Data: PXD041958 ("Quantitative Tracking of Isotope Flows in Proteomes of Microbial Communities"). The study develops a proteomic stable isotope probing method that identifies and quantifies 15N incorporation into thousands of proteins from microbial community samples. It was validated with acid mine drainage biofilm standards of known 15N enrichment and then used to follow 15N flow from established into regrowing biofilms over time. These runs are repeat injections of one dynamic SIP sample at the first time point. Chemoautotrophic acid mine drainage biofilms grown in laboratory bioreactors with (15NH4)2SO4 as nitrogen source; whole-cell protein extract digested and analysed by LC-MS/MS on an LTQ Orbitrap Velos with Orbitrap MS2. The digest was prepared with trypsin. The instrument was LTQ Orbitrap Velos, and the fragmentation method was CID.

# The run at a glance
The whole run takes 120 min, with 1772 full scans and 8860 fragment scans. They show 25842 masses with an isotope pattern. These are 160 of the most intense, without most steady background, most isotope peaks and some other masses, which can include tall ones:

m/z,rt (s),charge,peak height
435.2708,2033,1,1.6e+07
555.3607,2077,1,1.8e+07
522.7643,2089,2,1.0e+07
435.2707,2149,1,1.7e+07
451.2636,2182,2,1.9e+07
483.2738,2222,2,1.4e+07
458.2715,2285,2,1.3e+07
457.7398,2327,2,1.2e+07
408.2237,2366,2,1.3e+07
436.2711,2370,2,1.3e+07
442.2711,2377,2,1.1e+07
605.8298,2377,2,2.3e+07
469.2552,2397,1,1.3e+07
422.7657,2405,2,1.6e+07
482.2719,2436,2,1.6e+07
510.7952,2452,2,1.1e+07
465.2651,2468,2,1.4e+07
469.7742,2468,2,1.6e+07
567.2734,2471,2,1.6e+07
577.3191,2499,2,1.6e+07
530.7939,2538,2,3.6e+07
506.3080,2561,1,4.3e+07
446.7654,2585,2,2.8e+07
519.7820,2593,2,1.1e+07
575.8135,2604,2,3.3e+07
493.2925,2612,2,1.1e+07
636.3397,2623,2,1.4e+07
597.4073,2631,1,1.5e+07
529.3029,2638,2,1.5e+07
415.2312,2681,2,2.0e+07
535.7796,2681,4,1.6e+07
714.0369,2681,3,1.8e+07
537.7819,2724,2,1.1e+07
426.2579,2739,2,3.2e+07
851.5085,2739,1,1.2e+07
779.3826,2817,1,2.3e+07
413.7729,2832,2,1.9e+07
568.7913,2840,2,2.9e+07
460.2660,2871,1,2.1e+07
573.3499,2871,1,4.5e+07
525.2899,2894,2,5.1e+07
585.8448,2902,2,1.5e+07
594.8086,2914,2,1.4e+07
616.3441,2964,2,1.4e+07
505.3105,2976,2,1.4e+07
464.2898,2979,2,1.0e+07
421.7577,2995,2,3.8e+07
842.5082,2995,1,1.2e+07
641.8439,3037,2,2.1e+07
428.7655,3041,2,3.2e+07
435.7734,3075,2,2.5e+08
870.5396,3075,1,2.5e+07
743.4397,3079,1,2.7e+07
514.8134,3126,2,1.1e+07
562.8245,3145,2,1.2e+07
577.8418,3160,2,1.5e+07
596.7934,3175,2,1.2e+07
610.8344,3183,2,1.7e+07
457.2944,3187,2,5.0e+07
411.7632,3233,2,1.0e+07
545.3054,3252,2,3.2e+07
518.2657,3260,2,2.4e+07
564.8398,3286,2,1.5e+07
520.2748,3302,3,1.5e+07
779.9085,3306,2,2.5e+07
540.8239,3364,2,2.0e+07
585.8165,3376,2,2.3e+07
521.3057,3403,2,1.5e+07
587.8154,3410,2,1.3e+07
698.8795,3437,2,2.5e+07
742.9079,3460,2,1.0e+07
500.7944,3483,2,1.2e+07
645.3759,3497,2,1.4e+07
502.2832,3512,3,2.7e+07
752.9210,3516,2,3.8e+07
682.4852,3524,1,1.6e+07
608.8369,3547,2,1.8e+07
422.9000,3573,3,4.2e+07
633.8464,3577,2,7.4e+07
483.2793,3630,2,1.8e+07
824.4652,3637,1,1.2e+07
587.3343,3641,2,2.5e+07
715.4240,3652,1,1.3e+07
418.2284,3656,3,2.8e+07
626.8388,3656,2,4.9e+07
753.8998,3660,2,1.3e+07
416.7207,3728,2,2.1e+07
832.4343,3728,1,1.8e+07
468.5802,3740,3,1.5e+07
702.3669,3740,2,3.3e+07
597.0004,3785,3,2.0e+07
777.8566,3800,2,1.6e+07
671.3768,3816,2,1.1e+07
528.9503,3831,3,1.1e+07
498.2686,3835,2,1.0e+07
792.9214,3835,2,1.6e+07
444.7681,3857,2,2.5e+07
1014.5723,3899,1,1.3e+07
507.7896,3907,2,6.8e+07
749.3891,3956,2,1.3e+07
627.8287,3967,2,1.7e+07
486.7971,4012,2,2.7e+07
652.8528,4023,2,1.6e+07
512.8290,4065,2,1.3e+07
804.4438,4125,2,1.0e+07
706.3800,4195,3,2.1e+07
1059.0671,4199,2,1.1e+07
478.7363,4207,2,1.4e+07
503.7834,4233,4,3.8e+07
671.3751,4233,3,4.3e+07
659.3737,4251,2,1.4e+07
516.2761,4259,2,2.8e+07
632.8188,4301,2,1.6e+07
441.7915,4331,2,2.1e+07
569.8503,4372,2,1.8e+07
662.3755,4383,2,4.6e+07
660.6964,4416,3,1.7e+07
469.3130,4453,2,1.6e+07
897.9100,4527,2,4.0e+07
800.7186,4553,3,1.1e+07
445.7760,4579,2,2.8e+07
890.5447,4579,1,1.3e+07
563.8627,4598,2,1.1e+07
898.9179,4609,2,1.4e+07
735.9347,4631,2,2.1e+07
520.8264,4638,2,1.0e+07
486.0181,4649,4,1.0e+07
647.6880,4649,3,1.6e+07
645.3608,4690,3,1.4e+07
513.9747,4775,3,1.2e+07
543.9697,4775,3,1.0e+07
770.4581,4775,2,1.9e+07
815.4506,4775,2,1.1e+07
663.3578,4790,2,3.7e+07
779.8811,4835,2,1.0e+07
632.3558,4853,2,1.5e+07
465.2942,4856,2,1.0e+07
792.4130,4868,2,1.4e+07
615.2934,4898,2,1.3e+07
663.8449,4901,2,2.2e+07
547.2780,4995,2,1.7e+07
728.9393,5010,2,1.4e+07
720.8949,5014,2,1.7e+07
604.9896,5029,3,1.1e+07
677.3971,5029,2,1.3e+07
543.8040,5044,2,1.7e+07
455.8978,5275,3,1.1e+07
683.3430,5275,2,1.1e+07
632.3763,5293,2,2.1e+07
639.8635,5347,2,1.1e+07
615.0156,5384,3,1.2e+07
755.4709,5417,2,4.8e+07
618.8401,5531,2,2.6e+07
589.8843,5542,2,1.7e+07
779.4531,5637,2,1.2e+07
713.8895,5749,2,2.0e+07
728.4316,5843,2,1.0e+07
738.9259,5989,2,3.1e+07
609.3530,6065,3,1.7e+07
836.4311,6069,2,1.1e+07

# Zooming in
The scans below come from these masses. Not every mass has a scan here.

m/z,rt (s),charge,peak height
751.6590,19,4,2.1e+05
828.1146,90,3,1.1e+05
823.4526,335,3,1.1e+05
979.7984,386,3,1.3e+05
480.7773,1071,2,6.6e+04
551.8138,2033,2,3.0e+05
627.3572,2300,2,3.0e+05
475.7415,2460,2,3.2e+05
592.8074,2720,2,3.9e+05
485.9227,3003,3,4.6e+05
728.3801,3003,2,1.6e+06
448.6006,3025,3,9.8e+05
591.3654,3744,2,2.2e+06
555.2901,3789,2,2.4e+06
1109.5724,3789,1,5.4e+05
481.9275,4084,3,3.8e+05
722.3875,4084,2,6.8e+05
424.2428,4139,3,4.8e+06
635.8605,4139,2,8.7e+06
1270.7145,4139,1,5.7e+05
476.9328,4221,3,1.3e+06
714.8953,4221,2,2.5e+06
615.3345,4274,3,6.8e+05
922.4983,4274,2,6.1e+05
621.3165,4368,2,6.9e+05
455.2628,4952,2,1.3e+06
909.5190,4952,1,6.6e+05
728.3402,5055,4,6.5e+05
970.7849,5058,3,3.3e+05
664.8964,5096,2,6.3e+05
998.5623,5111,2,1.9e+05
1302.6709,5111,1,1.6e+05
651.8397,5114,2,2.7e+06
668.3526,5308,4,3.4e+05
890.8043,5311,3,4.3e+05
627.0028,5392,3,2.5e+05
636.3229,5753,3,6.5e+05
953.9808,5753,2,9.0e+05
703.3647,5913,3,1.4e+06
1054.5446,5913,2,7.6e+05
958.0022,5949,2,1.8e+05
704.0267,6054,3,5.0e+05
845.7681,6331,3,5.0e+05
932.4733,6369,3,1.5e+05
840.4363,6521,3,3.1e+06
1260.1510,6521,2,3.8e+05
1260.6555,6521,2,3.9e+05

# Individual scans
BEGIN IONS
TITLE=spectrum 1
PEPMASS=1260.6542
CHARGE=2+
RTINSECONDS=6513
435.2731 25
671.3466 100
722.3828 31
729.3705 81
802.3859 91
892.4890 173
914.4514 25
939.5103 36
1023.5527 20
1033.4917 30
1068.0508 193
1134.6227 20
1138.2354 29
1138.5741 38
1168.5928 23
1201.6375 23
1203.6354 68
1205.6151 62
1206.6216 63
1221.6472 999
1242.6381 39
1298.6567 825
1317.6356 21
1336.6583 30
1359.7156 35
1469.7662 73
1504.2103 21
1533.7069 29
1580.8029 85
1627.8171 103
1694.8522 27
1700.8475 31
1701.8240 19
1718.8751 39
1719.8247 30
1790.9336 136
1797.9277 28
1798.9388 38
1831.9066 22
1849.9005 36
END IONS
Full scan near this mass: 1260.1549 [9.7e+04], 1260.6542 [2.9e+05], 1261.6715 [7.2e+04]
Fragment matches:
ion	m/z
y3 +IFR	435.2731
y6 +SAE	722.3828
y8 +AV	892.4890
y10 +LE	1134.6227
y11 +S	1221.6472
y14 +PFD	1580.8029
y16 +PL	1790.9336
y19 2+ +MGR	1068.0508
b7	729.3705
b9 +PL	939.5103
b12 +PFD	1298.6567
b15 +SLE	1627.8171
b17 +AV	1797.9277
y11-H2O	1203.6354
b17 isotope	1798.9388
Best candidate: LAAQ[+0.9840]MGRPLPFDSLEAVSAEIFR with an M+1 precursor (0.90)

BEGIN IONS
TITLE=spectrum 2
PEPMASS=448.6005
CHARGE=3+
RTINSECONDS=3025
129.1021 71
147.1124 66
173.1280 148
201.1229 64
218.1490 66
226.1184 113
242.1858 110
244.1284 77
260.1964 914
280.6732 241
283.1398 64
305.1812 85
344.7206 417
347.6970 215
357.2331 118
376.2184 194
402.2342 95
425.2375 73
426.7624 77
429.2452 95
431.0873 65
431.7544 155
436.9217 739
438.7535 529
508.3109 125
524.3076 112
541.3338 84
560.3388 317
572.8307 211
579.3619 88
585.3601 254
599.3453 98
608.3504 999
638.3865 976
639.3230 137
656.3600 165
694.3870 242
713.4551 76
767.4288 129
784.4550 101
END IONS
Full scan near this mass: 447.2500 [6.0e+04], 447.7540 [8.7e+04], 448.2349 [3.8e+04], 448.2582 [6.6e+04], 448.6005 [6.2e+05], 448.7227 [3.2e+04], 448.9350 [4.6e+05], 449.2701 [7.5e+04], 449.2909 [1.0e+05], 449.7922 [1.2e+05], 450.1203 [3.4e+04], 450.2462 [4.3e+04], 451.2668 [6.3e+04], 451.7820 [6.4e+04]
Fragment matches:
ion	m/z
y1 +K	147.1124
y2 +A	218.1490
y3 +S	305.1812
y4 +A	376.2184
y6 +IA	560.3388
y6 2+	280.6732
y7 2+ +K	344.7206
y8 2+ +D	402.2342
y10 2+ +LV	508.3109
y11 2+ +E	572.8307
y12 2+ +A	608.3504
b5	541.3338
b6 +D	656.3600
b7 +K	784.4550
b12 2+	599.3453
y1-H2O	129.1021
y2-NH3	201.1229
y5-H2O	429.2452
b4-NH3	425.2375
b5-NH3	524.3076
b7-NH3	767.4288
internal KI	242.1858
internal DK	244.1284
Best candidate: KAELVDKIAASAK (0.99)

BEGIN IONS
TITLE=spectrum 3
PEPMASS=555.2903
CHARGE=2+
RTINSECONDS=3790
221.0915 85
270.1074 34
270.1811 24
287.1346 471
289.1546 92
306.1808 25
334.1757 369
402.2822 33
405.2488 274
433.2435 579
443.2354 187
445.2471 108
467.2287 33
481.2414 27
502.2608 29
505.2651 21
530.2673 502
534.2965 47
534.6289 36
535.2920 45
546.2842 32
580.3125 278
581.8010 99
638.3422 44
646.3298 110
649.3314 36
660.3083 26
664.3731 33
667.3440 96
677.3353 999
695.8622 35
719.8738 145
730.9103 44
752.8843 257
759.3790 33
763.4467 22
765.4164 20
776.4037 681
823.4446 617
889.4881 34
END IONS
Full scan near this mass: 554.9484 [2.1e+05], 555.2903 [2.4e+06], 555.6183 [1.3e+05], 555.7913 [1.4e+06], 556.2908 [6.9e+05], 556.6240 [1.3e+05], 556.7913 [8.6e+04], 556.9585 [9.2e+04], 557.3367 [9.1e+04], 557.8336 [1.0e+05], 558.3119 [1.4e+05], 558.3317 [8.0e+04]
Fragment matches:
ion	m/z
y3 +PGN	287.1346
y4 +R	443.2354
y5 +S	530.2673
y6 +F	677.3353
y7 +V	776.4037
y8 +I	889.4881
y8 2+	445.2471
b2 +YG	221.0915
b3 +I	334.1757
b4 +V	433.2435
b5 +F	580.3125
b6 +S	667.3440
b7 +R	823.4446
y3-NH3	270.1074
y6-NH3	660.3083
y7-NH3	759.3790
b6-H2O	649.3314
a3	306.1808
a4	405.2488
p-H2O 2+	546.2842
internal GIV	270.1811
Best candidate: YGIVFSRPGN (0.99)

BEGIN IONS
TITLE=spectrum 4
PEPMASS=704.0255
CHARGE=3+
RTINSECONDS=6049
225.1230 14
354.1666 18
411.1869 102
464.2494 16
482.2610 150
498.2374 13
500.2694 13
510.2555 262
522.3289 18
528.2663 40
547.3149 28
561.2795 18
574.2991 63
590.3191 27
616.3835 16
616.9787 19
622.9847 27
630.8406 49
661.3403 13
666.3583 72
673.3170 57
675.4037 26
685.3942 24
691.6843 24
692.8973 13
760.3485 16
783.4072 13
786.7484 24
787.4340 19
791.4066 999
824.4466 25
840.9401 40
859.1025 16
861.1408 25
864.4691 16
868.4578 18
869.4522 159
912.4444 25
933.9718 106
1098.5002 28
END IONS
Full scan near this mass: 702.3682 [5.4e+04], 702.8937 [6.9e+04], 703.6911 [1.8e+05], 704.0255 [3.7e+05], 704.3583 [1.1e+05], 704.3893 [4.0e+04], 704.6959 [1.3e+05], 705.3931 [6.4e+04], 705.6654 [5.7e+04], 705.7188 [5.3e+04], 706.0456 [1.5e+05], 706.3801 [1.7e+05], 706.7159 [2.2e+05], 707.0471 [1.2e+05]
Fragment matches:
ion	m/z
y5	661.3403
y10 2+	630.8406
y11 2+ +A	666.3583
y13 2+ +YS	791.4066
y14 2+ +V	840.9401
y15 2+ +G	869.4522
y16 2+ +E	933.9718
y16 3+	622.9847
b5	528.2663
b2-H2O	225.1230
b3-H2O	354.1666
b4-H2O	411.1869
b5-H2O	510.2555
b6-H2O	673.3170
b7-H2O	760.3485
a5	500.2694
Best candidate: ELEGVYSALPFLQ[+0.9840]SVYHR with an M+1 precursor (0.85)

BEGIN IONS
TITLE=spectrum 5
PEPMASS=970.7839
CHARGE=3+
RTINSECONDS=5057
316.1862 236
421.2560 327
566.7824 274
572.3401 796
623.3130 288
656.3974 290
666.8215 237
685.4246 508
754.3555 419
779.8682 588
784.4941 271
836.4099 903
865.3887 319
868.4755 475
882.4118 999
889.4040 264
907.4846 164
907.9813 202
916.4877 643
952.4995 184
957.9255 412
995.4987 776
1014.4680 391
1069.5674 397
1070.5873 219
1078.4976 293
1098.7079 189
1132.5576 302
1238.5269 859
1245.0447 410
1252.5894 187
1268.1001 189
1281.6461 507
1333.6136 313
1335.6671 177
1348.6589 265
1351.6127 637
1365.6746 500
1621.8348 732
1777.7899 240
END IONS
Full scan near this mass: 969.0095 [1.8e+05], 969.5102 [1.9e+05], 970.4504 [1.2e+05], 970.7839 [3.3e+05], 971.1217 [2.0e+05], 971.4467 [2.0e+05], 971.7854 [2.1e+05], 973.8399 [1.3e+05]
Fragment matches:
ion	m/z
y3 +FVR	421.2560
y5 +SD	623.3130
y6 +M	754.3555
y7 +Q	882.4118
y8 +I	995.4987
y9 +H	1132.5576
y9 2+	566.7824
y11 2+ +AE	666.8215
y13 2+ +PE	779.8682
y14 2+ +L	836.4099
b10	1238.5269
b11 +L	1351.6127
b15	1777.7899
b15 2+	889.4040
b16 2+ +H	957.9255
b17 2+ +I	1014.4680
b18 2+ +Q	1078.4976
b21 2+ +MSD	1245.0447
y7-NH3	865.3887
b11-H2O	1333.6136
Best candidate: IMMSNNFREDLPEAEHIQMSDFVR with an M+1 precursor (0.90)

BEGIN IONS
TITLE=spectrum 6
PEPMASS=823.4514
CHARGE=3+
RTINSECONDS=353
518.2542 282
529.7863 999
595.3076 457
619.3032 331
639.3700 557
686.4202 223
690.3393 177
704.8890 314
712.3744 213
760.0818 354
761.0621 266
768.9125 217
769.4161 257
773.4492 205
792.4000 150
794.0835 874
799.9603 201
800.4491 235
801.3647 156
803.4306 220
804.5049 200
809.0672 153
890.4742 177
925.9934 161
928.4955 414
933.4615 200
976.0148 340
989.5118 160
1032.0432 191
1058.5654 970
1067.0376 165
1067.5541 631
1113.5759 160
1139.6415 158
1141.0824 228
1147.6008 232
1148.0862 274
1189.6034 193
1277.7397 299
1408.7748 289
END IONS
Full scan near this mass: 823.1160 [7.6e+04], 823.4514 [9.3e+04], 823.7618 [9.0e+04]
Fragment matches:
ion	m/z
y6	686.4202
y7 +S	773.4492
y10 +PGM	1058.5654
y10 2+	529.7863
y11 +M	1189.6034
y11 2+	595.3076
y21 2+	1139.6415
b12	1277.7397
b13 +M	1408.7748
Best candidate: TSPPDILLLDIVMPGMSGLDLLR with an M+2 precursor (0.60)

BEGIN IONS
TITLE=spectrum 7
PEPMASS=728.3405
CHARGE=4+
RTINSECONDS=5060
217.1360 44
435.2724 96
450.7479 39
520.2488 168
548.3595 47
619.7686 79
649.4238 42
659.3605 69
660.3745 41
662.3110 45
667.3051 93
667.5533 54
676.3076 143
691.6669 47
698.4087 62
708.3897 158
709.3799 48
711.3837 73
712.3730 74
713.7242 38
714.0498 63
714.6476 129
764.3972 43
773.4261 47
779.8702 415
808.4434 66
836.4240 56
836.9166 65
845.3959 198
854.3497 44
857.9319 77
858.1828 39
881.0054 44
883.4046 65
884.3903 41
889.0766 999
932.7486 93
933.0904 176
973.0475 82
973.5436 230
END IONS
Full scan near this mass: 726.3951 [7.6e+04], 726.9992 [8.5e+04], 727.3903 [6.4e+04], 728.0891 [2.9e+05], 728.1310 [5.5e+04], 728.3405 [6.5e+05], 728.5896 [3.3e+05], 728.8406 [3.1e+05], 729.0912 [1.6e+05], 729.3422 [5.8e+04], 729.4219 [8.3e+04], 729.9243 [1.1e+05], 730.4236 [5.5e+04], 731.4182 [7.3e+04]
Fragment matches:
ion	m/z
y13 2+	779.8702
y13 3+	520.2488
y21 3+	845.3959
y22 3+ +M	889.0766
y23 3+ +M	932.7486
b10 2+	619.7686
b11 2+ +L	676.3076
b11-H2O 2+	667.3051
a2	217.1360
y23 3+ isotope	933.0904
Best candidate: IMMSNNFREDLPEAEHIQMSDFVR with an M+1 precursor (0.45)

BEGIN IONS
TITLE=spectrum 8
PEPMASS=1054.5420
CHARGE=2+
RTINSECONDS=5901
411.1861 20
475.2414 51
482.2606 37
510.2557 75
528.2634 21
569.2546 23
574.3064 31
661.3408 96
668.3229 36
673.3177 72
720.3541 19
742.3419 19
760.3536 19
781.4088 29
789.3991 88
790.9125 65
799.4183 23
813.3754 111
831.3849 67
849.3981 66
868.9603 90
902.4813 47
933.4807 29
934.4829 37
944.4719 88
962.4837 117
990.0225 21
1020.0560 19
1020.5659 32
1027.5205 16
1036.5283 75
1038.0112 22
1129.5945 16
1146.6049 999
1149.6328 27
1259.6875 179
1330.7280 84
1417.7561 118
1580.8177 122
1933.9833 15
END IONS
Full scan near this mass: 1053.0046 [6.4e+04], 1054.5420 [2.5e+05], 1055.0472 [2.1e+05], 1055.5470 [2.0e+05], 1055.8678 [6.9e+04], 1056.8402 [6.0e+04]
Fragment matches:
ion	m/z
y3 +YHR	475.2414
y4 +V	574.3064
y5 +S	661.3408
y6 +Q	789.3991
y7 +L	902.4813
y9 +PF	1146.6049
y10 +L	1259.6875
y11 +A	1330.7280
y12 +S	1417.7561
y13 +Y	1580.8177
y13 2+	790.9125
y15 2+ +GV	868.9603
y16 2+ +E	933.4807
y17 2+ +L	990.0225
b5	528.2634
b8 +YSA	849.3981
b9 +L	962.4837
b17	1933.9833
b4-H2O	411.1861
b5-H2O	510.2557
b6-H2O	673.3177
b7-H2O	760.3536
b8-H2O	831.3849
b9-H2O	944.4719
a9	934.4829
Best candidate: ELEGVYSALPFLQSVYHR (0.99)

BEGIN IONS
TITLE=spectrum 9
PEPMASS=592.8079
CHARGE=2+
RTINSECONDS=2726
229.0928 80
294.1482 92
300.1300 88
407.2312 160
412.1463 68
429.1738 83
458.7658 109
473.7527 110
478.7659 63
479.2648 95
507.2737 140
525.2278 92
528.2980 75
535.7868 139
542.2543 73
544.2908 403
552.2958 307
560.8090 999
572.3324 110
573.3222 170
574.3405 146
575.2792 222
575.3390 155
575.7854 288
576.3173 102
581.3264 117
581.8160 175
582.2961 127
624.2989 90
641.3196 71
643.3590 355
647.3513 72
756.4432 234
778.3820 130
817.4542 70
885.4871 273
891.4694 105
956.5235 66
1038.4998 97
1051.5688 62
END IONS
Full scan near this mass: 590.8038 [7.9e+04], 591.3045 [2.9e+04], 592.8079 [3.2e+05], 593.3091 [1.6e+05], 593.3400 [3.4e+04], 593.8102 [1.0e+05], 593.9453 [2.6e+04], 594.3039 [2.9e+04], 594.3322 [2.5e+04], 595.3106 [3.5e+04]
Fragment matches:
ion	m/z
y2 +M[+15.9949]K	294.1482
y3 +L	407.2312
y4 +H	544.2908
y5 +V	643.3590
y6 +I	756.4432
y7 +E	885.4871
y8 +A	956.5235
y8 2+	478.7659
y9 2+ +G	507.2737
y10 2+ +G	535.7868
b3 +NGG	229.0928
b4 +A	300.1300
b5 +E	429.1738
b6 +I	542.2543
b7 +V	641.3196
b8 +H	778.3820
b9 +L	891.4694
b10 +M[+15.9949]	1038.4998
b5-NH3	412.1463
b6-NH3	525.2278
b7-NH3	624.2989
p-CH4SO 2+	560.8090
Best candidate: NGGAEIVHLM[+15.9949]K (0.99)

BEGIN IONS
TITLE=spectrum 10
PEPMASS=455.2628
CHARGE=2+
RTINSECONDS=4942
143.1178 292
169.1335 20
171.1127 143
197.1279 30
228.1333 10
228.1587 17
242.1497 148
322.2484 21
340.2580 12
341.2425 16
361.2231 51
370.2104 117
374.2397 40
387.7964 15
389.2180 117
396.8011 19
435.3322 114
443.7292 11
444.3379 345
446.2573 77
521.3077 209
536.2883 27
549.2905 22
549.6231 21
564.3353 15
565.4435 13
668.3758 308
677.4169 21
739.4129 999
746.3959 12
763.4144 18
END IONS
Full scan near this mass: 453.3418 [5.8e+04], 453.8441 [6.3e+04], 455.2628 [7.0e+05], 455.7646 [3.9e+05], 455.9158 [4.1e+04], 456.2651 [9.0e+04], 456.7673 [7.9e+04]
Fragment matches:
ion	m/z
y3 +NLK	374.2397
y4 +F	521.3077
y5 +F	668.3758
y6 +A	739.4129
y6 2+	370.2104
b2 +GI	171.1127
b3 +A	242.1497
b4 +F	389.2180
b5 +F	536.2883
b7 +NL	763.4144
a2	143.1178
a4	361.2231
p-H2O 2+	446.2573
internal NL	228.1333
Best candidate: GIAFFNLK (0.99)

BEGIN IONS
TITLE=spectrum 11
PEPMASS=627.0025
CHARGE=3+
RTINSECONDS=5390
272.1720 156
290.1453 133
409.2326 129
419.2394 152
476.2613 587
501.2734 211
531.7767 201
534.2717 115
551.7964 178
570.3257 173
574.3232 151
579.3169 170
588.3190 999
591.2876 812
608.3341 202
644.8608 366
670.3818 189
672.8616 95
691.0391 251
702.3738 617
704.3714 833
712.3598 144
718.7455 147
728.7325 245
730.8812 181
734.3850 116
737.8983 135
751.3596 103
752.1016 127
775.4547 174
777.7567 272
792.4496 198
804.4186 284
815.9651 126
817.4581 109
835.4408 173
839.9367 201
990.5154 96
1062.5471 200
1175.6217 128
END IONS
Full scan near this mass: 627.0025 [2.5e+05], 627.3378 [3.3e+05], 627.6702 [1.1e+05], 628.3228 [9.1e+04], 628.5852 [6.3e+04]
Fragment matches:
ion	m/z
y2 +PR	272.1720
y3 +F	419.2394
y4 +G	476.2613
y5 +D	591.2876
y6 +L	704.3714
y7 +I	817.4581
y7 2+	409.2326
y15 2+	839.9367
b10	1062.5471
b10 2+	531.7767
b11 +I	1175.6217
b11 2+	588.3190
b12 2+ +L	644.8608
b13 2+ +D	702.3738
b14 2+ +G	730.8812
b15 2+ +F	804.4186
b11-H2O 2+	579.3169
Best candidate: ISALDKETGFILDGFPR (0.90)

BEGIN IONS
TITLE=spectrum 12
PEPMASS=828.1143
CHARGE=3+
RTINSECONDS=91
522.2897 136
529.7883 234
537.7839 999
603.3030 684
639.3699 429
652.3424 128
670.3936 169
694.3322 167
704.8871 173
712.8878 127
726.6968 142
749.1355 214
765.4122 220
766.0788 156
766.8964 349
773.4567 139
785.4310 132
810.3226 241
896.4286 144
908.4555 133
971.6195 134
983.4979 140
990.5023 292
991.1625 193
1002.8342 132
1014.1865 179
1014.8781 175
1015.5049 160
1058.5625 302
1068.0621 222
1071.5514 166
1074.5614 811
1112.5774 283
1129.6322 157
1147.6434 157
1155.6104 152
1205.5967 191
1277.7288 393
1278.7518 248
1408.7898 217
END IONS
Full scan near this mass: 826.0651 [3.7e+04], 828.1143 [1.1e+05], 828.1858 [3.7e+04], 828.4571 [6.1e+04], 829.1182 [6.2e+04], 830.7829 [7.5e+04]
Fragment matches:
ion	m/z
y7	773.4567
y10 +PGM[+15.9949]	1074.5614
y10 2+	537.7839
y11 +M	1205.5967
y11 2+	603.3030
y14 2+ +DIV	766.8964
y21 2+	1147.6434
b12	1277.7288
b13 +M	1408.7898
Best candidate: TSPPDILLLDIVMPGM[+15.9949]SGLDLLR (0.55)

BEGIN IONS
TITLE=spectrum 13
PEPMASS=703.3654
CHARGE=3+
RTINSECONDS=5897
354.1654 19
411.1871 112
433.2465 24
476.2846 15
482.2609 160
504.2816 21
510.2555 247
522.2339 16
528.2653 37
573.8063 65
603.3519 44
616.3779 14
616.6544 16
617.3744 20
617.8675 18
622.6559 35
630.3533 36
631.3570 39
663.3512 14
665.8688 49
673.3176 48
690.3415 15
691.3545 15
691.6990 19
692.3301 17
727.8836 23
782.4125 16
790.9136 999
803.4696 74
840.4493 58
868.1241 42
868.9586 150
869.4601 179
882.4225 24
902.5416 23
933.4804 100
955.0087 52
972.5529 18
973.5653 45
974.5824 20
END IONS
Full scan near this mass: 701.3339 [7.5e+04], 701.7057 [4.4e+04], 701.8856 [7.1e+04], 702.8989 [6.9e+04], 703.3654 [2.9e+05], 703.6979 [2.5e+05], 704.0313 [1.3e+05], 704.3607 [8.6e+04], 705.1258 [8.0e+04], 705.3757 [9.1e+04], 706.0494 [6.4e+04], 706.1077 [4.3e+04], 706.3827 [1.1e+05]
The same neutral mass as scan 8, in a different charge state and at about the same time. The peaks in common include that scan's b5, y13 2+, y15 2+ and y16 2+.
Fragment matches:
ion	m/z
y9 2+	573.8063
y10 2+ +L	630.3533
y11 2+ +A	665.8688
y13 2+ +YS	790.9136
y14 2+ +V	840.4493
y15 2+ +G	868.9586
y16 2+ +E	933.4804
y16 3+	622.6559
b5	528.2653
b3-H2O	354.1654
b4-H2O	411.1871
b5-H2O	510.2555
b6-H2O	673.3176
y15 2+ isotope	869.4601
Best candidate: ELEGVYSALPFLQSVYHR (0.90)

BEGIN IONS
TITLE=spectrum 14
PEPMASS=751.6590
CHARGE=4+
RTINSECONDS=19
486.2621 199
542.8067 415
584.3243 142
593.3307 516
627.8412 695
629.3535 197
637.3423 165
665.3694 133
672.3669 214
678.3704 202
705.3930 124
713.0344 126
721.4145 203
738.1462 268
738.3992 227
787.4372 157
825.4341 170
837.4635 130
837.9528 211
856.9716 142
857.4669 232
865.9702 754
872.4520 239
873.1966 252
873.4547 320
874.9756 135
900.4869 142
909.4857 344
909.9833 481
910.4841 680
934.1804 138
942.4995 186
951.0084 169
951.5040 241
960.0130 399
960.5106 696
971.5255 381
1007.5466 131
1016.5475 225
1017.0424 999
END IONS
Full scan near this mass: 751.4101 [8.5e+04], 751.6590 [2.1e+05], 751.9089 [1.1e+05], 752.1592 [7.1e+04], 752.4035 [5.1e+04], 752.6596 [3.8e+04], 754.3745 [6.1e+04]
Fragment matches: -
Best candidate: no confident match

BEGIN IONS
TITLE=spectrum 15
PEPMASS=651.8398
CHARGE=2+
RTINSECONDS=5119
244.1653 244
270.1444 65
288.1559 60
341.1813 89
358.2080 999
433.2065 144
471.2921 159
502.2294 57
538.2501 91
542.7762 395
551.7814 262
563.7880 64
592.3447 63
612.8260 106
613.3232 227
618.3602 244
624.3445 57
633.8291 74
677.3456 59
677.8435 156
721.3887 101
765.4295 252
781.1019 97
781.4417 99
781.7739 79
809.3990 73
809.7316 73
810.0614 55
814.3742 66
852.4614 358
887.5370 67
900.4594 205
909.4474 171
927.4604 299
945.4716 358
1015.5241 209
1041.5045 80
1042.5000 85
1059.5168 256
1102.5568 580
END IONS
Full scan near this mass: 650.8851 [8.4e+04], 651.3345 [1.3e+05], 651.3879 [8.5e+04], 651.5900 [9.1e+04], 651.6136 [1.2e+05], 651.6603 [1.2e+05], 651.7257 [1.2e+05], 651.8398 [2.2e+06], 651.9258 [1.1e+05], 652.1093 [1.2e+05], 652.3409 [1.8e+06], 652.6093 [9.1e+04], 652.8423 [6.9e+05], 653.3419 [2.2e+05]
Fragment matches:
ion	m/z
y2 +PK	244.1653
y3 +N	358.2080
y4 +L	471.2921
y5 +F	618.3602
y6 +F	765.4295
y7 +S	852.4614
y8 +Y	1015.5241
y9 +S	1102.5568
y9 2+	551.7814
b3 +SLS	288.1559
b5 +YS	538.2501
b8 +FFL	945.4716
b9 +N	1059.5168
y3-NH3	341.1813
y9-H2O 2+	542.7762
b3-H2O	270.1444
b4-H2O	433.2065
b7-H2O	814.3742
b8-H2O	927.4604
b9-H2O	1041.5045
b9-H2O isotope	1042.5000
Best candidate: SLSYSFFLNPK (0.99)

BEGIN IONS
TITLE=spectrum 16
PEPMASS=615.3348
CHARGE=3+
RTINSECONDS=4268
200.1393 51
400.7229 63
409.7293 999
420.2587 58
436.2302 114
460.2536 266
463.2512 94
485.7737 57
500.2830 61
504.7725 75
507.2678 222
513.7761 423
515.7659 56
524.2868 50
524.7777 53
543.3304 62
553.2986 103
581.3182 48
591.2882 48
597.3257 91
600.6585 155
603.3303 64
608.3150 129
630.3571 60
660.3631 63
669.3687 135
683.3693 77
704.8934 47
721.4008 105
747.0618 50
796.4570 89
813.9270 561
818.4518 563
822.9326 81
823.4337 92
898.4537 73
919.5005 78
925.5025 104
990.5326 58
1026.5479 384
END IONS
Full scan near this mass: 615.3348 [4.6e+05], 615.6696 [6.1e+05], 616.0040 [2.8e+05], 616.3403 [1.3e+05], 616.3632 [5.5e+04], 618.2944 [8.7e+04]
Fragment matches:
ion	m/z
y3 +NFR	436.2302
y4 +A	507.2678
y5 +T	608.3150
y6 +I	721.4008
y7 +P	818.4518
y7 2+	409.7293
y8 +T	919.5005
y8 2+	460.2536
y9 2+ +E	524.7777
y10 2+ +I	581.3182
y15 2+	822.9326
b2 +AK	200.1393
b7	683.3693
b8 +I	796.4570
b9 +E	925.5025
b9 2+	463.2512
b10 +T	1026.5479
b10 2+	513.7761
b13 2+ +PIT	669.3687
b14 2+ +A	704.8934
y5-NH3	591.2882
y7-H2O 2+	400.7229
y9-H2O 2+	515.7659
y15-H2O 2+	813.9270
b10-H2O 2+	504.7725
b11-H2O 2+	553.2986
b13-H2O 2+	660.3631
internal PSGEII	597.3257
y15 2+ isotope	823.4337
Best candidate: AKPSGEIIETPITANFR (0.99)

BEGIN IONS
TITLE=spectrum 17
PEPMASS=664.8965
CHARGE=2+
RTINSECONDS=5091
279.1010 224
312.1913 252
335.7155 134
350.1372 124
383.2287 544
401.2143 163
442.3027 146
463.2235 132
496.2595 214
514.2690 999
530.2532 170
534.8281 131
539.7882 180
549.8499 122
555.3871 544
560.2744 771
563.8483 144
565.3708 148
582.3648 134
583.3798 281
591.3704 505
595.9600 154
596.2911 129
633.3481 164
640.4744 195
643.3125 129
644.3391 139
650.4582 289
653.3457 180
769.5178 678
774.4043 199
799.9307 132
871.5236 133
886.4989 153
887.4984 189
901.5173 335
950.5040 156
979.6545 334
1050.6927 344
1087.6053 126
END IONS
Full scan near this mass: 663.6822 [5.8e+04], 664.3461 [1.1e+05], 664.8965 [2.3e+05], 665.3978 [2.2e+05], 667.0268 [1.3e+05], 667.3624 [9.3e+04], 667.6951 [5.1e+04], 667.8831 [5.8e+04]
Fragment matches:
ion	m/z
y2 +ME	279.1010
y3 +A	350.1372
y4 +I	463.2235
y5 +P	560.2744
y7 +IT	774.4043
y8 +L	887.4984
y10 +VT	1087.6053
b4	442.3027
b5 +L	555.3871
b7 +IT	769.5178
b9 +PI	979.6545
b10 +A	1050.6927
b11 2+ +M	591.3704
y6-H2O	643.3125
b6-H2O	650.4582
b11-H2O 2+	582.3648
internal ITP	312.1913
internal TPIA	383.2287
Best candidate: IKVTLITPIAME (0.99)

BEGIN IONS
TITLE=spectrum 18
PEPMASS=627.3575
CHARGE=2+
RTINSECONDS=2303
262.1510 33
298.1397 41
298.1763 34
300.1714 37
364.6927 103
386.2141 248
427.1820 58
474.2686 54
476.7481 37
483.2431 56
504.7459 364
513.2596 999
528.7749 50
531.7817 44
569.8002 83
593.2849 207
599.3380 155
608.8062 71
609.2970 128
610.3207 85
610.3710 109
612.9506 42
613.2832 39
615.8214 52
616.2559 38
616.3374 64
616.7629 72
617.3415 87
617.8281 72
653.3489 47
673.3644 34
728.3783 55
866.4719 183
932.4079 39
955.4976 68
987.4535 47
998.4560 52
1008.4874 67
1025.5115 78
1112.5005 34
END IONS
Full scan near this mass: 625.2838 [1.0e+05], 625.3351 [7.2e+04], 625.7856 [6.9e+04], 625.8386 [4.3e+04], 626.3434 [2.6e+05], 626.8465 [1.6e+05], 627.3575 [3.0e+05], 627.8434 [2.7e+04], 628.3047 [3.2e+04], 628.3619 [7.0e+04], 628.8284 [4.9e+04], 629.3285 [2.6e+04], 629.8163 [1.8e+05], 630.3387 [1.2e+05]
Fragment matches: -
Best candidate: no peptide assigned

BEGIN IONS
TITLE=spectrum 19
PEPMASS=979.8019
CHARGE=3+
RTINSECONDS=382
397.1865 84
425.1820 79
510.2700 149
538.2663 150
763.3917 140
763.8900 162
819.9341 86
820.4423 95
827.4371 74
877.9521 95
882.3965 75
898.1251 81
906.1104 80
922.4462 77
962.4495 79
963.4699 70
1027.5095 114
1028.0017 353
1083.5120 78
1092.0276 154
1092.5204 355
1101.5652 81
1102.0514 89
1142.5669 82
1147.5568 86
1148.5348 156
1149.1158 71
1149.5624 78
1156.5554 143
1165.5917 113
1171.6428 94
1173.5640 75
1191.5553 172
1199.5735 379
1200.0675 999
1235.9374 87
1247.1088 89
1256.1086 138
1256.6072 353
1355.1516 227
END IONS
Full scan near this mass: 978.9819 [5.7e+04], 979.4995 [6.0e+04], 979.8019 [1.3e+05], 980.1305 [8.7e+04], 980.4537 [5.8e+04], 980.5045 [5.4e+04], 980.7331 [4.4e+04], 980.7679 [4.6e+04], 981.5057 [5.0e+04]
Fragment matches:
ion	m/z
y19 2+	1028.0017
y20 2+ +F	1101.5652
y22 2+ +GA	1165.5917
y23 2+ +Y	1247.1088
y25 2+ +TD	1355.1516
b8	882.3965
y22-H2O 2+	1156.5554
b10-H2O	1092.5204
b22-NH3 2+	1142.5669
Best candidate: NITDYGAFIDLGGVDGLLHITDMSWGR with an M+1 precursor (0.35); alternatively N[+0.9840]ITDYGAFIDLGGVDGLLHITDMSWGR (0.10)
The extra dalton could be deamidation or an isotope peak.

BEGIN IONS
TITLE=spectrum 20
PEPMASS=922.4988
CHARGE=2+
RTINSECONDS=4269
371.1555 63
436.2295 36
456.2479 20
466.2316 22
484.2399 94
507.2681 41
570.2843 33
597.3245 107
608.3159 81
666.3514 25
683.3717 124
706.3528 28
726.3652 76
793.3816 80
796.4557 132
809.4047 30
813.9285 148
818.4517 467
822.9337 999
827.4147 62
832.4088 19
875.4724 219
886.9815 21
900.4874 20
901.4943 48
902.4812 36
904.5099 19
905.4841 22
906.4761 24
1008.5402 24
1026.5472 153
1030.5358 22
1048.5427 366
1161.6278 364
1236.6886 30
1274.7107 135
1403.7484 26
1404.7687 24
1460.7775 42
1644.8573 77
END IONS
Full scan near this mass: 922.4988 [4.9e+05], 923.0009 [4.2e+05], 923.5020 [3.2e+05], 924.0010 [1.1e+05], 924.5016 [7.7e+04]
The same neutral mass as scan 16, in a different charge state and at about the same time. The peaks in common include scan 16's b7, b8, b10, y3, y4, y5, y7 and y15 2+.
Fragment matches:
ion	m/z
y3 +NFR	436.2295
y4 +A	507.2681
y5 +T	608.3159
y7 +PI	818.4517
y9 +ET	1048.5427
y10 +I	1161.6278
y11 +I	1274.7107
y12 +E	1403.7484
y13 +G	1460.7775
y15 +PS	1644.8573
y15 2+	822.9337
y16 2+ +K	886.9815
b6	570.2843
b7 +I	683.3717
b8 +I	796.4557
b10 +ET	1026.5472
b12 +PI	1236.6886
y8-H2O	901.4943
y8-NH3	902.4812
y9-H2O	1030.5358
y15-H2O 2+	813.9285
b7-NH3	666.3514
b10-H2O	1008.5402
internal PSGE	371.1555
internal PSGEI	484.2399
internal PSGEII	597.3245
Best candidate: AKPSGEIIETPITANFR (0.99)

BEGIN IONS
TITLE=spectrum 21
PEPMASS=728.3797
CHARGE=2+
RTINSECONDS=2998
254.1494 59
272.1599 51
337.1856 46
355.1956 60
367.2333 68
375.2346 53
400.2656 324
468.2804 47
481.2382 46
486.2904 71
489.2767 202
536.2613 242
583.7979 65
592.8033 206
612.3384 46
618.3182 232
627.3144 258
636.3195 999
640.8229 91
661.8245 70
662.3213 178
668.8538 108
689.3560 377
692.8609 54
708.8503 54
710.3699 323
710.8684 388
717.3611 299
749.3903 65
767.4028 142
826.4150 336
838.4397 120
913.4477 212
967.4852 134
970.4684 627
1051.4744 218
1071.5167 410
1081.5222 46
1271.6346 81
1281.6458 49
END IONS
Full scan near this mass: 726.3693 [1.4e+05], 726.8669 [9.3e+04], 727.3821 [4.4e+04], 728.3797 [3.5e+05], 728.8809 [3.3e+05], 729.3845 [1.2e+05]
Fragment matches:
ion	m/z
y3 +SLR	375.2346
y4 +N	489.2767
y5 +E	618.3182
y6 +A	689.3560
y7 +H	826.4150
y8 +S	913.4477
y9 +G	970.4684
y10 +T	1071.5167
y10 2+	536.2613
y11 2+ +L	592.8033
y12 +S	1271.6346
y12 2+	636.3195
y13 2+ +I	692.8609
b3 +AIS	272.1599
b5 +LT	486.2904
b8 +GSH	767.4028
b9 +A	838.4397
b10 +E	967.4852
b11 +N	1081.5222
b13 +SL	1281.6458
y11-H2O 2+	583.7979
y12-H2O 2+	627.3144
b3-H2O	254.1494
b4-H2O	367.2333
b5-H2O	468.2804
b7-H2O	612.3384
b8-H2O	749.3903
Best candidate: AISLTGSHAENSLR (0.99)

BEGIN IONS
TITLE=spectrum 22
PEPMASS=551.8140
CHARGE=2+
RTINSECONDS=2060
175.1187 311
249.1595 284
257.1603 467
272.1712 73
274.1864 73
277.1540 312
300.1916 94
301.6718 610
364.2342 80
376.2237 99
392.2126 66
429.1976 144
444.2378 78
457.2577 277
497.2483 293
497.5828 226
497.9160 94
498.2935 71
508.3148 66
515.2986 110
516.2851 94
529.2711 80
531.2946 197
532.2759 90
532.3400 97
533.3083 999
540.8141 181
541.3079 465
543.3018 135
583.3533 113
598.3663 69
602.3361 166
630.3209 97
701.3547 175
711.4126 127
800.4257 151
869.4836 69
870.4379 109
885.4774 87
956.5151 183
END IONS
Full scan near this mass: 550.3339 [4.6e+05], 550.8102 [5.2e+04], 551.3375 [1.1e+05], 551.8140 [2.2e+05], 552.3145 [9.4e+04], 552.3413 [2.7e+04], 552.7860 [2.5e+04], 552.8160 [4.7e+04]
Fragment matches:
ion	m/z
y4	392.2126
b5	583.3533
b6 +Q	711.4126
b8 +SS	885.4774
b9 +A	956.5151
p-NH3 2+	543.3018
Best candidate: RIEAIQSSAK (0.90)

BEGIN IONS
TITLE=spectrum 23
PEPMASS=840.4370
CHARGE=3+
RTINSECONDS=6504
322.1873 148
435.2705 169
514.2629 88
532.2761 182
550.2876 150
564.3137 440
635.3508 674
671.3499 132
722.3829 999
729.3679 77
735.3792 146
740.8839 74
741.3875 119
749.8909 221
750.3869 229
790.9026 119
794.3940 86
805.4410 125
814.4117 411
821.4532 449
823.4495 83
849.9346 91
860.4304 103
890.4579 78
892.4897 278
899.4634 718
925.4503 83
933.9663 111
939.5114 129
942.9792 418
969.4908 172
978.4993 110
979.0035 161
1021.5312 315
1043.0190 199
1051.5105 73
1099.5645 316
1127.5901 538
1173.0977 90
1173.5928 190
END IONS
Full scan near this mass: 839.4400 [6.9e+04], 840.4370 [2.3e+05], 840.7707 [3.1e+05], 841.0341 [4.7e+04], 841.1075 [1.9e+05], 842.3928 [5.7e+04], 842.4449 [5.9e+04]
Fragment matches:
ion	m/z
y2 +FR	322.1873
y3 +I	435.2705
y4 +E	564.3137
y5 +A	635.3508
y6 +S	722.3829
y7 +V	821.4532
y8 +A	892.4897
y9 +E	1021.5312
y14 2+	790.9026
b7	729.3679
b9 +PL	939.5114
b14 2+	749.8909
b15 2+ +E	814.4117
b16 2+ +A	849.9346
b17 2+ +V	899.4634
b18 2+ +S	942.9792
b19 2+ +A	978.4993
b20 2+ +E	1043.0190
b21 2+ +I	1099.5645
b22 2+ +F	1173.0977
b14-H2O 2+	740.8839
b17-H2O 2+	890.4579
b18-H2O 2+	933.9663
b19-H2O 2+	969.4908
b14-H2O 2+ isotope	741.3875
b14 2+ isotope	750.3869
b19 2+ isotope	979.0035
b22 2+ isotope	1173.5928
Best candidate: LAAQ[+0.9840]MGRPLPFDSLEAVSAEIFR (0.85)

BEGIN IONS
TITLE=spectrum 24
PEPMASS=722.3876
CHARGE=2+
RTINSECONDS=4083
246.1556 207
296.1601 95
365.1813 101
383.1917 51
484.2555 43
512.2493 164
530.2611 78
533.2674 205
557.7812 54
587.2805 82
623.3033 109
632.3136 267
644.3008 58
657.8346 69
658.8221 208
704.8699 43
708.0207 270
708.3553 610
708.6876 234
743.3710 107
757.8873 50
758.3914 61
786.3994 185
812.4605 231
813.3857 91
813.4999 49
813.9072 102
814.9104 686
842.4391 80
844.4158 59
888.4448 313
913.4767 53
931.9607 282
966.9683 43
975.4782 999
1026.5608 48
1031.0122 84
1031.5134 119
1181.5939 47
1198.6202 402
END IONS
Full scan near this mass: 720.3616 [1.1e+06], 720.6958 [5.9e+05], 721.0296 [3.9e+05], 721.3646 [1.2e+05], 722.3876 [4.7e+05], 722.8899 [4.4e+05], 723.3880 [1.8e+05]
Fragment matches:
ion	m/z
y2 +AR	246.1556
y8	812.4605
b5	632.3136
b11	1198.6202
b11-NH3	1181.5939
Best candidate: NFRVDVPVVGDAR (0.90)

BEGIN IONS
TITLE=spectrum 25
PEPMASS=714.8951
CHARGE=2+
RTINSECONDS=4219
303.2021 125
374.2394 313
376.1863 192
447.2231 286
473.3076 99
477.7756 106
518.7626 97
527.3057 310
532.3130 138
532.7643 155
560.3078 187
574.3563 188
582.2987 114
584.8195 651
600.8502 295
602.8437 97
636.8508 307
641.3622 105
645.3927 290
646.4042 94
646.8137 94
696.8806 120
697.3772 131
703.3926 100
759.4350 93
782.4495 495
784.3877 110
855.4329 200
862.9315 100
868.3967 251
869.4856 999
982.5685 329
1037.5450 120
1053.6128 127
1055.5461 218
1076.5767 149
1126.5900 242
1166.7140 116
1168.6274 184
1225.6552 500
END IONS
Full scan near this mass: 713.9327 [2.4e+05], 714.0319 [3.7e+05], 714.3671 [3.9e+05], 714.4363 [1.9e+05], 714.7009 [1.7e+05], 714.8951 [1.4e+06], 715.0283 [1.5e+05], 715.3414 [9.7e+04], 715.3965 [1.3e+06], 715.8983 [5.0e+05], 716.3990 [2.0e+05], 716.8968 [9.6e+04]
Fragment matches:
ion	m/z
y3 +VGK	303.2021
y4 +A	374.2394
y5 +V	473.3076
y6 +T	574.3563
y7 +A	645.3927
y8 +H	782.4495
y9 +S	869.4856
y10 +L	982.5685
y11 +A	1053.6128
y11 2+	527.3057
y12 +D	1168.6274
y12 2+	584.8195
y13 2+ +L	641.3622
b3 +FLD	376.1863
b4 +A	447.2231
b5 +L	560.3078
b8 +SHA	855.4329
b10 +TV	1055.5461
b11 +A	1126.5900
b12 +V	1225.6552
b10-H2O	1037.5450
a5	532.3130
Best candidate: FLDALSHATVAVGK (0.99)

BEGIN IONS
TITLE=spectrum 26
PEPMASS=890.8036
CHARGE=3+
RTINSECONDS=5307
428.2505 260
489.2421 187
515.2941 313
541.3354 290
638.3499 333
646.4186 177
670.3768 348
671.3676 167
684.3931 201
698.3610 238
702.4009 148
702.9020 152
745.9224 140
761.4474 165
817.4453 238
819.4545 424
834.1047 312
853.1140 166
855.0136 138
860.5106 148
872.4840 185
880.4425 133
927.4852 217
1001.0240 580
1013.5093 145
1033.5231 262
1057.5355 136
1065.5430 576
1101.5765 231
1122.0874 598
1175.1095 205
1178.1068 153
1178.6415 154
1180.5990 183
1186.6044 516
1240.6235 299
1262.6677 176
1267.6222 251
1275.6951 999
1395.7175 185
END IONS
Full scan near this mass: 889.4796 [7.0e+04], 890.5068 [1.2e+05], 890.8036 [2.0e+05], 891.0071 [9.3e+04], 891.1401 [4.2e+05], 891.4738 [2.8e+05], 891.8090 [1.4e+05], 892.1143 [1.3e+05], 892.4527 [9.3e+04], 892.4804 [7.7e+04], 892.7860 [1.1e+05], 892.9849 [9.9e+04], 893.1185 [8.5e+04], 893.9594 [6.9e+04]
Fragment matches:
ion	m/z
y6	646.4186
y7 +D	761.4474
y8 +V	860.5106
y11 +GNF	1178.6415
y12 +P	1275.6951
y12 2+	638.3499
y13 2+ +K	702.4009
y14 2+ +S	745.9224
y15 2+ +F	819.4545
y17 2+ +TD	927.4852
y18 2+ +F	1001.0240
y19 2+ +E	1065.5430
y20 2+ +I	1122.0874
y21 2+ +E	1186.6044
y22 3+ +K	834.1047
y23 3+ +G	853.1140
b4	428.2505
b5 +I	541.3354
b6 +E	670.3768
b7 +F	817.4453
b9 +TD	1033.5231
b10 +F	1180.5990
b11 +S	1267.6222
b12 +K	1395.7175
b12 2+	698.3610
b23 2+	1262.6677
y21-NH3 2+	1178.1068
y13 2+ isotope	702.9020
Best candidate: LGKEIEFTDFSKPGNFVDVISVTK (0.99)

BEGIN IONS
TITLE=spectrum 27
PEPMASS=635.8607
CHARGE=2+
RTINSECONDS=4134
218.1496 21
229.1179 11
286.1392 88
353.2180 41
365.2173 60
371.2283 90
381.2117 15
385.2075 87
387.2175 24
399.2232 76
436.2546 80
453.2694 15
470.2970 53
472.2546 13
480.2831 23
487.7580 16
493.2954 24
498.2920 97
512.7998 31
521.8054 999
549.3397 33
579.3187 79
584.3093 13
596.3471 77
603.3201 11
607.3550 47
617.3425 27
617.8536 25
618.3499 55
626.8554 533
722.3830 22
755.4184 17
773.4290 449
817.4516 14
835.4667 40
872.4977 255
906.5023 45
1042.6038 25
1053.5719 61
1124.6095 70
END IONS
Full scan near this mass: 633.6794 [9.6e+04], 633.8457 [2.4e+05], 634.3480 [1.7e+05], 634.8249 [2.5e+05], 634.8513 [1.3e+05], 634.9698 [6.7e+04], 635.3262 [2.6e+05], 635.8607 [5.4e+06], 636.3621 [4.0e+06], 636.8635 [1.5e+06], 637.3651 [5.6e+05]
Fragment matches:
ion	m/z
y2 +AK	218.1496
y3 +F	365.2173
y4 +A	436.2546
y5 +I	549.3397
y7 +HS	773.4290
y7 2+	387.2175
y8 +V	872.4977
y9 2+ +L	493.2954
y10 +G	1042.6038
y10 2+	521.8054
y11 2+ +D	579.3187
b2 +LD	229.1179
b3 +G	286.1392
b4 +L	399.2232
b5 +V	498.2920
b7 +HS	722.3830
b8 +I	835.4667
b9 +A	906.5023
b10 +F	1053.5719
b11 +A	1124.6095
y7-H2O	755.4184
y10-H2O 2+	512.7998
b4-H2O	381.2117
b5-H2O	480.2831
b6-H2O	617.3425
b8-H2O	817.4516
a4	371.2283
a5	470.2970
p-H2O 2+	626.8554
internal DGLV	385.2075
Best candidate: LDGLVHSIAFAK (0.99)

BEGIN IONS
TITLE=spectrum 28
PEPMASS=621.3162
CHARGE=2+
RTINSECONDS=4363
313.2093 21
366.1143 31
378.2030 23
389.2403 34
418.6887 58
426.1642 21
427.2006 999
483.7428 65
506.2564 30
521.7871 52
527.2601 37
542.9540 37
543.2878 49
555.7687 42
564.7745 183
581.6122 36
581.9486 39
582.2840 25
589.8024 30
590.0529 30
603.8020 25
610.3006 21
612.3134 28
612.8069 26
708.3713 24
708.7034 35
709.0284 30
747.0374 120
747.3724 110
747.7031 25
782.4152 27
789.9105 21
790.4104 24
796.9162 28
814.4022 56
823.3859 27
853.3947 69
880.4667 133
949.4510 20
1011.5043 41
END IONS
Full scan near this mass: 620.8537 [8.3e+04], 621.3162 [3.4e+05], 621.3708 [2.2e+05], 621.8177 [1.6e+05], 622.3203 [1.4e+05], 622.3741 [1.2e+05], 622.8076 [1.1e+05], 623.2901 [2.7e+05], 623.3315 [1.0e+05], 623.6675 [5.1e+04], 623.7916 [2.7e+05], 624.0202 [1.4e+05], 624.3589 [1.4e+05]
Fragment matches:
ion	m/z
y4	389.2403
y7 +FYD	814.4022
b2 +RR	313.2093
b6	853.3947
b6 2+	427.2006
b7 2+ +I	483.7428
b8 2+ +S	527.2601
b9 2+ +G	555.7687
b6-NH3 2+	418.6887
b7-NH3	949.4510
p-H2O 2+	612.3134
p-NH3 2+	612.8069
internal DFY	426.1642
Best candidate: RRDFYDISGL (0.85)

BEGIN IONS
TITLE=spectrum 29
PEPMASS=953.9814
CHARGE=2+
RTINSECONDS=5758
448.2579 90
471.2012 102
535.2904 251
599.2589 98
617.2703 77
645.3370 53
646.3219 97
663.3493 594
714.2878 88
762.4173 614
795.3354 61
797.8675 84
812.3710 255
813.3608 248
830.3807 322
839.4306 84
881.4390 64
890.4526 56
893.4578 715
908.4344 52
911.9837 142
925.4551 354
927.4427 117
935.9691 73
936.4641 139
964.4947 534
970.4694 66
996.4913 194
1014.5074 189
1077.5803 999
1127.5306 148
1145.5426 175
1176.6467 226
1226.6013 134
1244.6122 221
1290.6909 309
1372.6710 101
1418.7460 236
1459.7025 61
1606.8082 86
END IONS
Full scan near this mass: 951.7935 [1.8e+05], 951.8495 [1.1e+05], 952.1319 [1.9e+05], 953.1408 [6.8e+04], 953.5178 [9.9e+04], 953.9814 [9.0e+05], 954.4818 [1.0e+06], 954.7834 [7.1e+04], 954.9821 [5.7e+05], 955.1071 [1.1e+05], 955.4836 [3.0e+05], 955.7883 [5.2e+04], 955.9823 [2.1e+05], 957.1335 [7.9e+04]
Fragment matches:
ion	m/z
y4	448.2579
y5 +S	535.2904
y6 +Q	663.3493
y7 +V	762.4173
y8 +M	893.4578
y9 +A	964.4947
y10 +L	1077.5803
y11 +V	1176.6467
y12 +N	1290.6909
y13 +Q	1418.7460
y15 +GM	1606.8082
y16 2+ +A	839.4306
b7	617.2703
b9 +NV	830.3807
b11 +LA	1014.5074
b12 +M	1145.5426
b13 +V	1244.6122
b14 +Q	1372.6710
b15 +S	1459.7025
y6-H2O	645.3370
y6-NH3	646.3219
y17-NH3 2+	881.4390
b6-H2O	471.2012
b7-H2O	599.2589
b8-NH3	714.2878
b9-H2O	812.3710
b9-NH3	813.3608
b10-H2O	925.4551
b11-H2O	996.4913
b12-H2O	1127.5306
b13-H2O	1226.6013
Best candidate: AGTAGMQNVLAMVQSGMIK (0.99)

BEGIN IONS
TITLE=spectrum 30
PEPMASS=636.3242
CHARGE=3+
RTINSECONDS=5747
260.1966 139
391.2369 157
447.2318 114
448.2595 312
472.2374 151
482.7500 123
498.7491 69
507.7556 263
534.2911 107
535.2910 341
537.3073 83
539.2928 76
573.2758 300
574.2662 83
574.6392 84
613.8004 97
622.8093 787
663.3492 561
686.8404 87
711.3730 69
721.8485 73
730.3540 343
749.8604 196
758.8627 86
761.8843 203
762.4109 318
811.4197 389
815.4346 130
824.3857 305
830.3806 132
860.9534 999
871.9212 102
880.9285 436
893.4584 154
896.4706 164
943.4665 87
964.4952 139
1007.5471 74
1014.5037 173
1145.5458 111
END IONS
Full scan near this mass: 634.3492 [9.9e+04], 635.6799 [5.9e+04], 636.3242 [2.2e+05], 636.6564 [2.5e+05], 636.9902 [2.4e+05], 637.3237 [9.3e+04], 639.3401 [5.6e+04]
Same neutral mass as scan 29, at another charge and at about the same time. Shared peaks include that scan's b11, b12, y4, y5, y6, y7, y8 and y9.
Fragment matches:
ion	m/z
y2 +IK	260.1966
y3 +M	391.2369
y4 +G	448.2595
y5 +S	535.2910
y6 +Q	663.3492
y7 +V	762.4109
y8 +M	893.4584
y8 2+	447.2318
y9 +A	964.4952
y9 2+	482.7500
y10 2+ +L	539.2928
b9	830.3806
b10 +L	943.4665
b11 +A	1014.5037
b12 +M	1145.5458
Best candidate: AGTAGMQNVLAMVQSGMIK (0.99)

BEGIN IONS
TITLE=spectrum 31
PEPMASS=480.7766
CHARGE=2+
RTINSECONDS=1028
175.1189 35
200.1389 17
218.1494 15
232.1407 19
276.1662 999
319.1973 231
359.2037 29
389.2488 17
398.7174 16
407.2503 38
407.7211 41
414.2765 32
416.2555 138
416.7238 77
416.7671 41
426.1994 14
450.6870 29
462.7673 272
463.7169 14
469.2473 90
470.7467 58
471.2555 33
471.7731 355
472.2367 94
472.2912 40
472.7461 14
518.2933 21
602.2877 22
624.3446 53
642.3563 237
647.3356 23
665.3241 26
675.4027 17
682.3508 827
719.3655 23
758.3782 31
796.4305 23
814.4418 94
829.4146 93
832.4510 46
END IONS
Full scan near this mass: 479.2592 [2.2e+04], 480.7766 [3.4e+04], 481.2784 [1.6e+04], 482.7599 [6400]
Fragment matches:
ion	m/z
y2 +AK	218.1494
y3 +T	319.1973
y6 +KID	675.4027
y7 2+ +R	416.2555
b5	642.3563
b7 +TA	814.4418
b7 2+	407.7211
y2-H2O	200.1389
y7-H2O 2+	407.2503
b5-H2O	624.3446
b7-H2O	796.4305
b7-H2O 2+	398.7174
p-H2O 2+	471.7731
Best candidate: ERKIDTAK (0.99)

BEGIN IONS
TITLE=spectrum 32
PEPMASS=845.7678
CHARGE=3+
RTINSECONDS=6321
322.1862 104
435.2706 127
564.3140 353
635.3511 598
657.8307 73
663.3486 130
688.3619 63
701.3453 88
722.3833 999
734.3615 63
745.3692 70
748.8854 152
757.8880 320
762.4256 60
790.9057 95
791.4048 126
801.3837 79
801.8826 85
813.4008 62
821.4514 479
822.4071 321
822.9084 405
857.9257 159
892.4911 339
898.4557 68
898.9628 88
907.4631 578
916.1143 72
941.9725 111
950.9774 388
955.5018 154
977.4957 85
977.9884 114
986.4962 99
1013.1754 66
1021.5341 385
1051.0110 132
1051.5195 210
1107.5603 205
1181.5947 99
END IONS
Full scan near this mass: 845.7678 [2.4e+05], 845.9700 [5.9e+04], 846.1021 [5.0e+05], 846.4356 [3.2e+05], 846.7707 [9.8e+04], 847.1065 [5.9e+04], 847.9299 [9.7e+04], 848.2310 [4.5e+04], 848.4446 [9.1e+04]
Relative to scan 23, the neutral mass is about 15.99 Da heavier. The peaks in common include that scan's y3, y4, y5, y6, y7, y8, y9 and y14 2+. Shifted by that mass, divided by the ion's charge: scan 23's b7 to 745.3692, b9 to 955.5018, b14 2+ to 757.8880, b15 2+ to 822.4071, b16 2+ to 857.9257.
Fragment matches:
ion	m/z
y2 +FR	322.1862
y3 +I	435.2706
y4 +E	564.3140
y5 +A	635.3511
y6 +S	722.3833
y7 +V	821.4514
y8 +A	892.4911
y9 +E	1021.5341
y14 2+	790.9057
b7	745.3692
b9 +PL	955.5018
b12 2+ +PFD	657.8307
b13 2+ +S	701.3453
b14 2+ +L	757.8880
b15 2+ +E	822.4071
b16 2+ +A	857.9257
b17 2+ +V	907.4631
b18 2+ +S	950.9774
b19 2+ +A	986.4962
b20 2+ +E	1051.0110
b21 2+ +I	1107.5603
b14-H2O 2+	748.8854
b15-H2O 2+	813.4008
b17-H2O 2+	898.4557
b18-H2O 2+	941.9725
b19-H2O 2+	977.4957
b19-NH3 2+	977.9884
y14 2+ isotope	791.4048
b15 2+ isotope	822.9084
b17-H2O 2+ isotope	898.9628
b20 2+ isotope	1051.5195
Best candidate: LAAQ[+0.9840]M[+15.9949]GRPLPFDSLEAVSAEIFR (0.90)

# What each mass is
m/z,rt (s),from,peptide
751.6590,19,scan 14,not assigned
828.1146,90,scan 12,TSPPDILLLDIVMPGM[+15.9949]SGLDLLR (uncertain)
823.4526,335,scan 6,TSPPDILLLDIVMPGMSGLDLLR with an M+2 precursor (uncertain)
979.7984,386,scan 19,NITDYGAFIDLGGVDGLLHITDMSWGR with an M+1 precursor (only a guess)
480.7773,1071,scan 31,ERKIDTAK
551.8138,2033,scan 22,RIEAIQSSAK
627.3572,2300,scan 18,not assigned
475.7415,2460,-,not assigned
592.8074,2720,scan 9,NGGAEIVHLM[+15.9949]K
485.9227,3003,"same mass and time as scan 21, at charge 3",AISLTGSHAENSLR
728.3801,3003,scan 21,AISLTGSHAENSLR
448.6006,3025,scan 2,KAELVDKIAASAK
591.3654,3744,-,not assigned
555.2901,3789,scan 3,YGIVFSRPGN
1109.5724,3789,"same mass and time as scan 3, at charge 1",YGIVFSRPGN
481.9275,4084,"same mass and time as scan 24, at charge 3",NFRVDVPVVGDAR
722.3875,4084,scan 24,NFRVDVPVVGDAR
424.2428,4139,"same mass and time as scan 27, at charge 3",LDGLVHSIAFAK
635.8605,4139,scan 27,LDGLVHSIAFAK
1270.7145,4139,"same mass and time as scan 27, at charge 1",LDGLVHSIAFAK
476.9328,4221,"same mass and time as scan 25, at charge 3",FLDALSHATVAVGK
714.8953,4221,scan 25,FLDALSHATVAVGK
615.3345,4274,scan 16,AKPSGEIIETPITANFR
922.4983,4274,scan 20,AKPSGEIIETPITANFR
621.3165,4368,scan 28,RRDFYDISGL
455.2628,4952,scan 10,GIAFFNLK
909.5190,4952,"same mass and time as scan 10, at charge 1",GIAFFNLK
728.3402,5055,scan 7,IMMSNNFREDLPEAEHIQMSDFVR with an M+1 precursor (only a guess)
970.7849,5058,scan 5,IMMSNNFREDLPEAEHIQMSDFVR with an M+1 precursor
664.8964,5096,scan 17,IKVTLITPIAME
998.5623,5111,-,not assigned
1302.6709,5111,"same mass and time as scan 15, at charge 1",SLSYSFFLNPK
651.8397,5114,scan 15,SLSYSFFLNPK
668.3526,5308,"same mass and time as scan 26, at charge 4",LGKEIEFTDFSKPGNFVDVISVTK
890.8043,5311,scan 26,LGKEIEFTDFSKPGNFVDVISVTK
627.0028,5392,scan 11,ISALDKETGFILDGFPR
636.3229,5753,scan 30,AGTAGMQNVLAMVQSGMIK
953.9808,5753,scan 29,AGTAGMQNVLAMVQSGMIK
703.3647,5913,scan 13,ELEGVYSALPFLQSVYHR
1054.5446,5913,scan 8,ELEGVYSALPFLQSVYHR
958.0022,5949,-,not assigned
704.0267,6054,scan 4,ELEGVYSALPFLQ[+0.9840]SVYHR with an M+1 precursor
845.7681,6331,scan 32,LAAQ[+0.9840]M[+15.9949]GRPLPFDSLEAVSAEIFR
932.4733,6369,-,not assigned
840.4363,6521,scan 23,LAAQ[+0.9840]MGRPLPFDSLEAVSAEIFR
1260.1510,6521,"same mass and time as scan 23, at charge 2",LAAQ[+0.9840]MGRPLPFDSLEAVSAEIFR
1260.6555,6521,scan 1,LAAQ[+0.9840]MGRPLPFDSLEAVSAEIFR with an M+1 precursor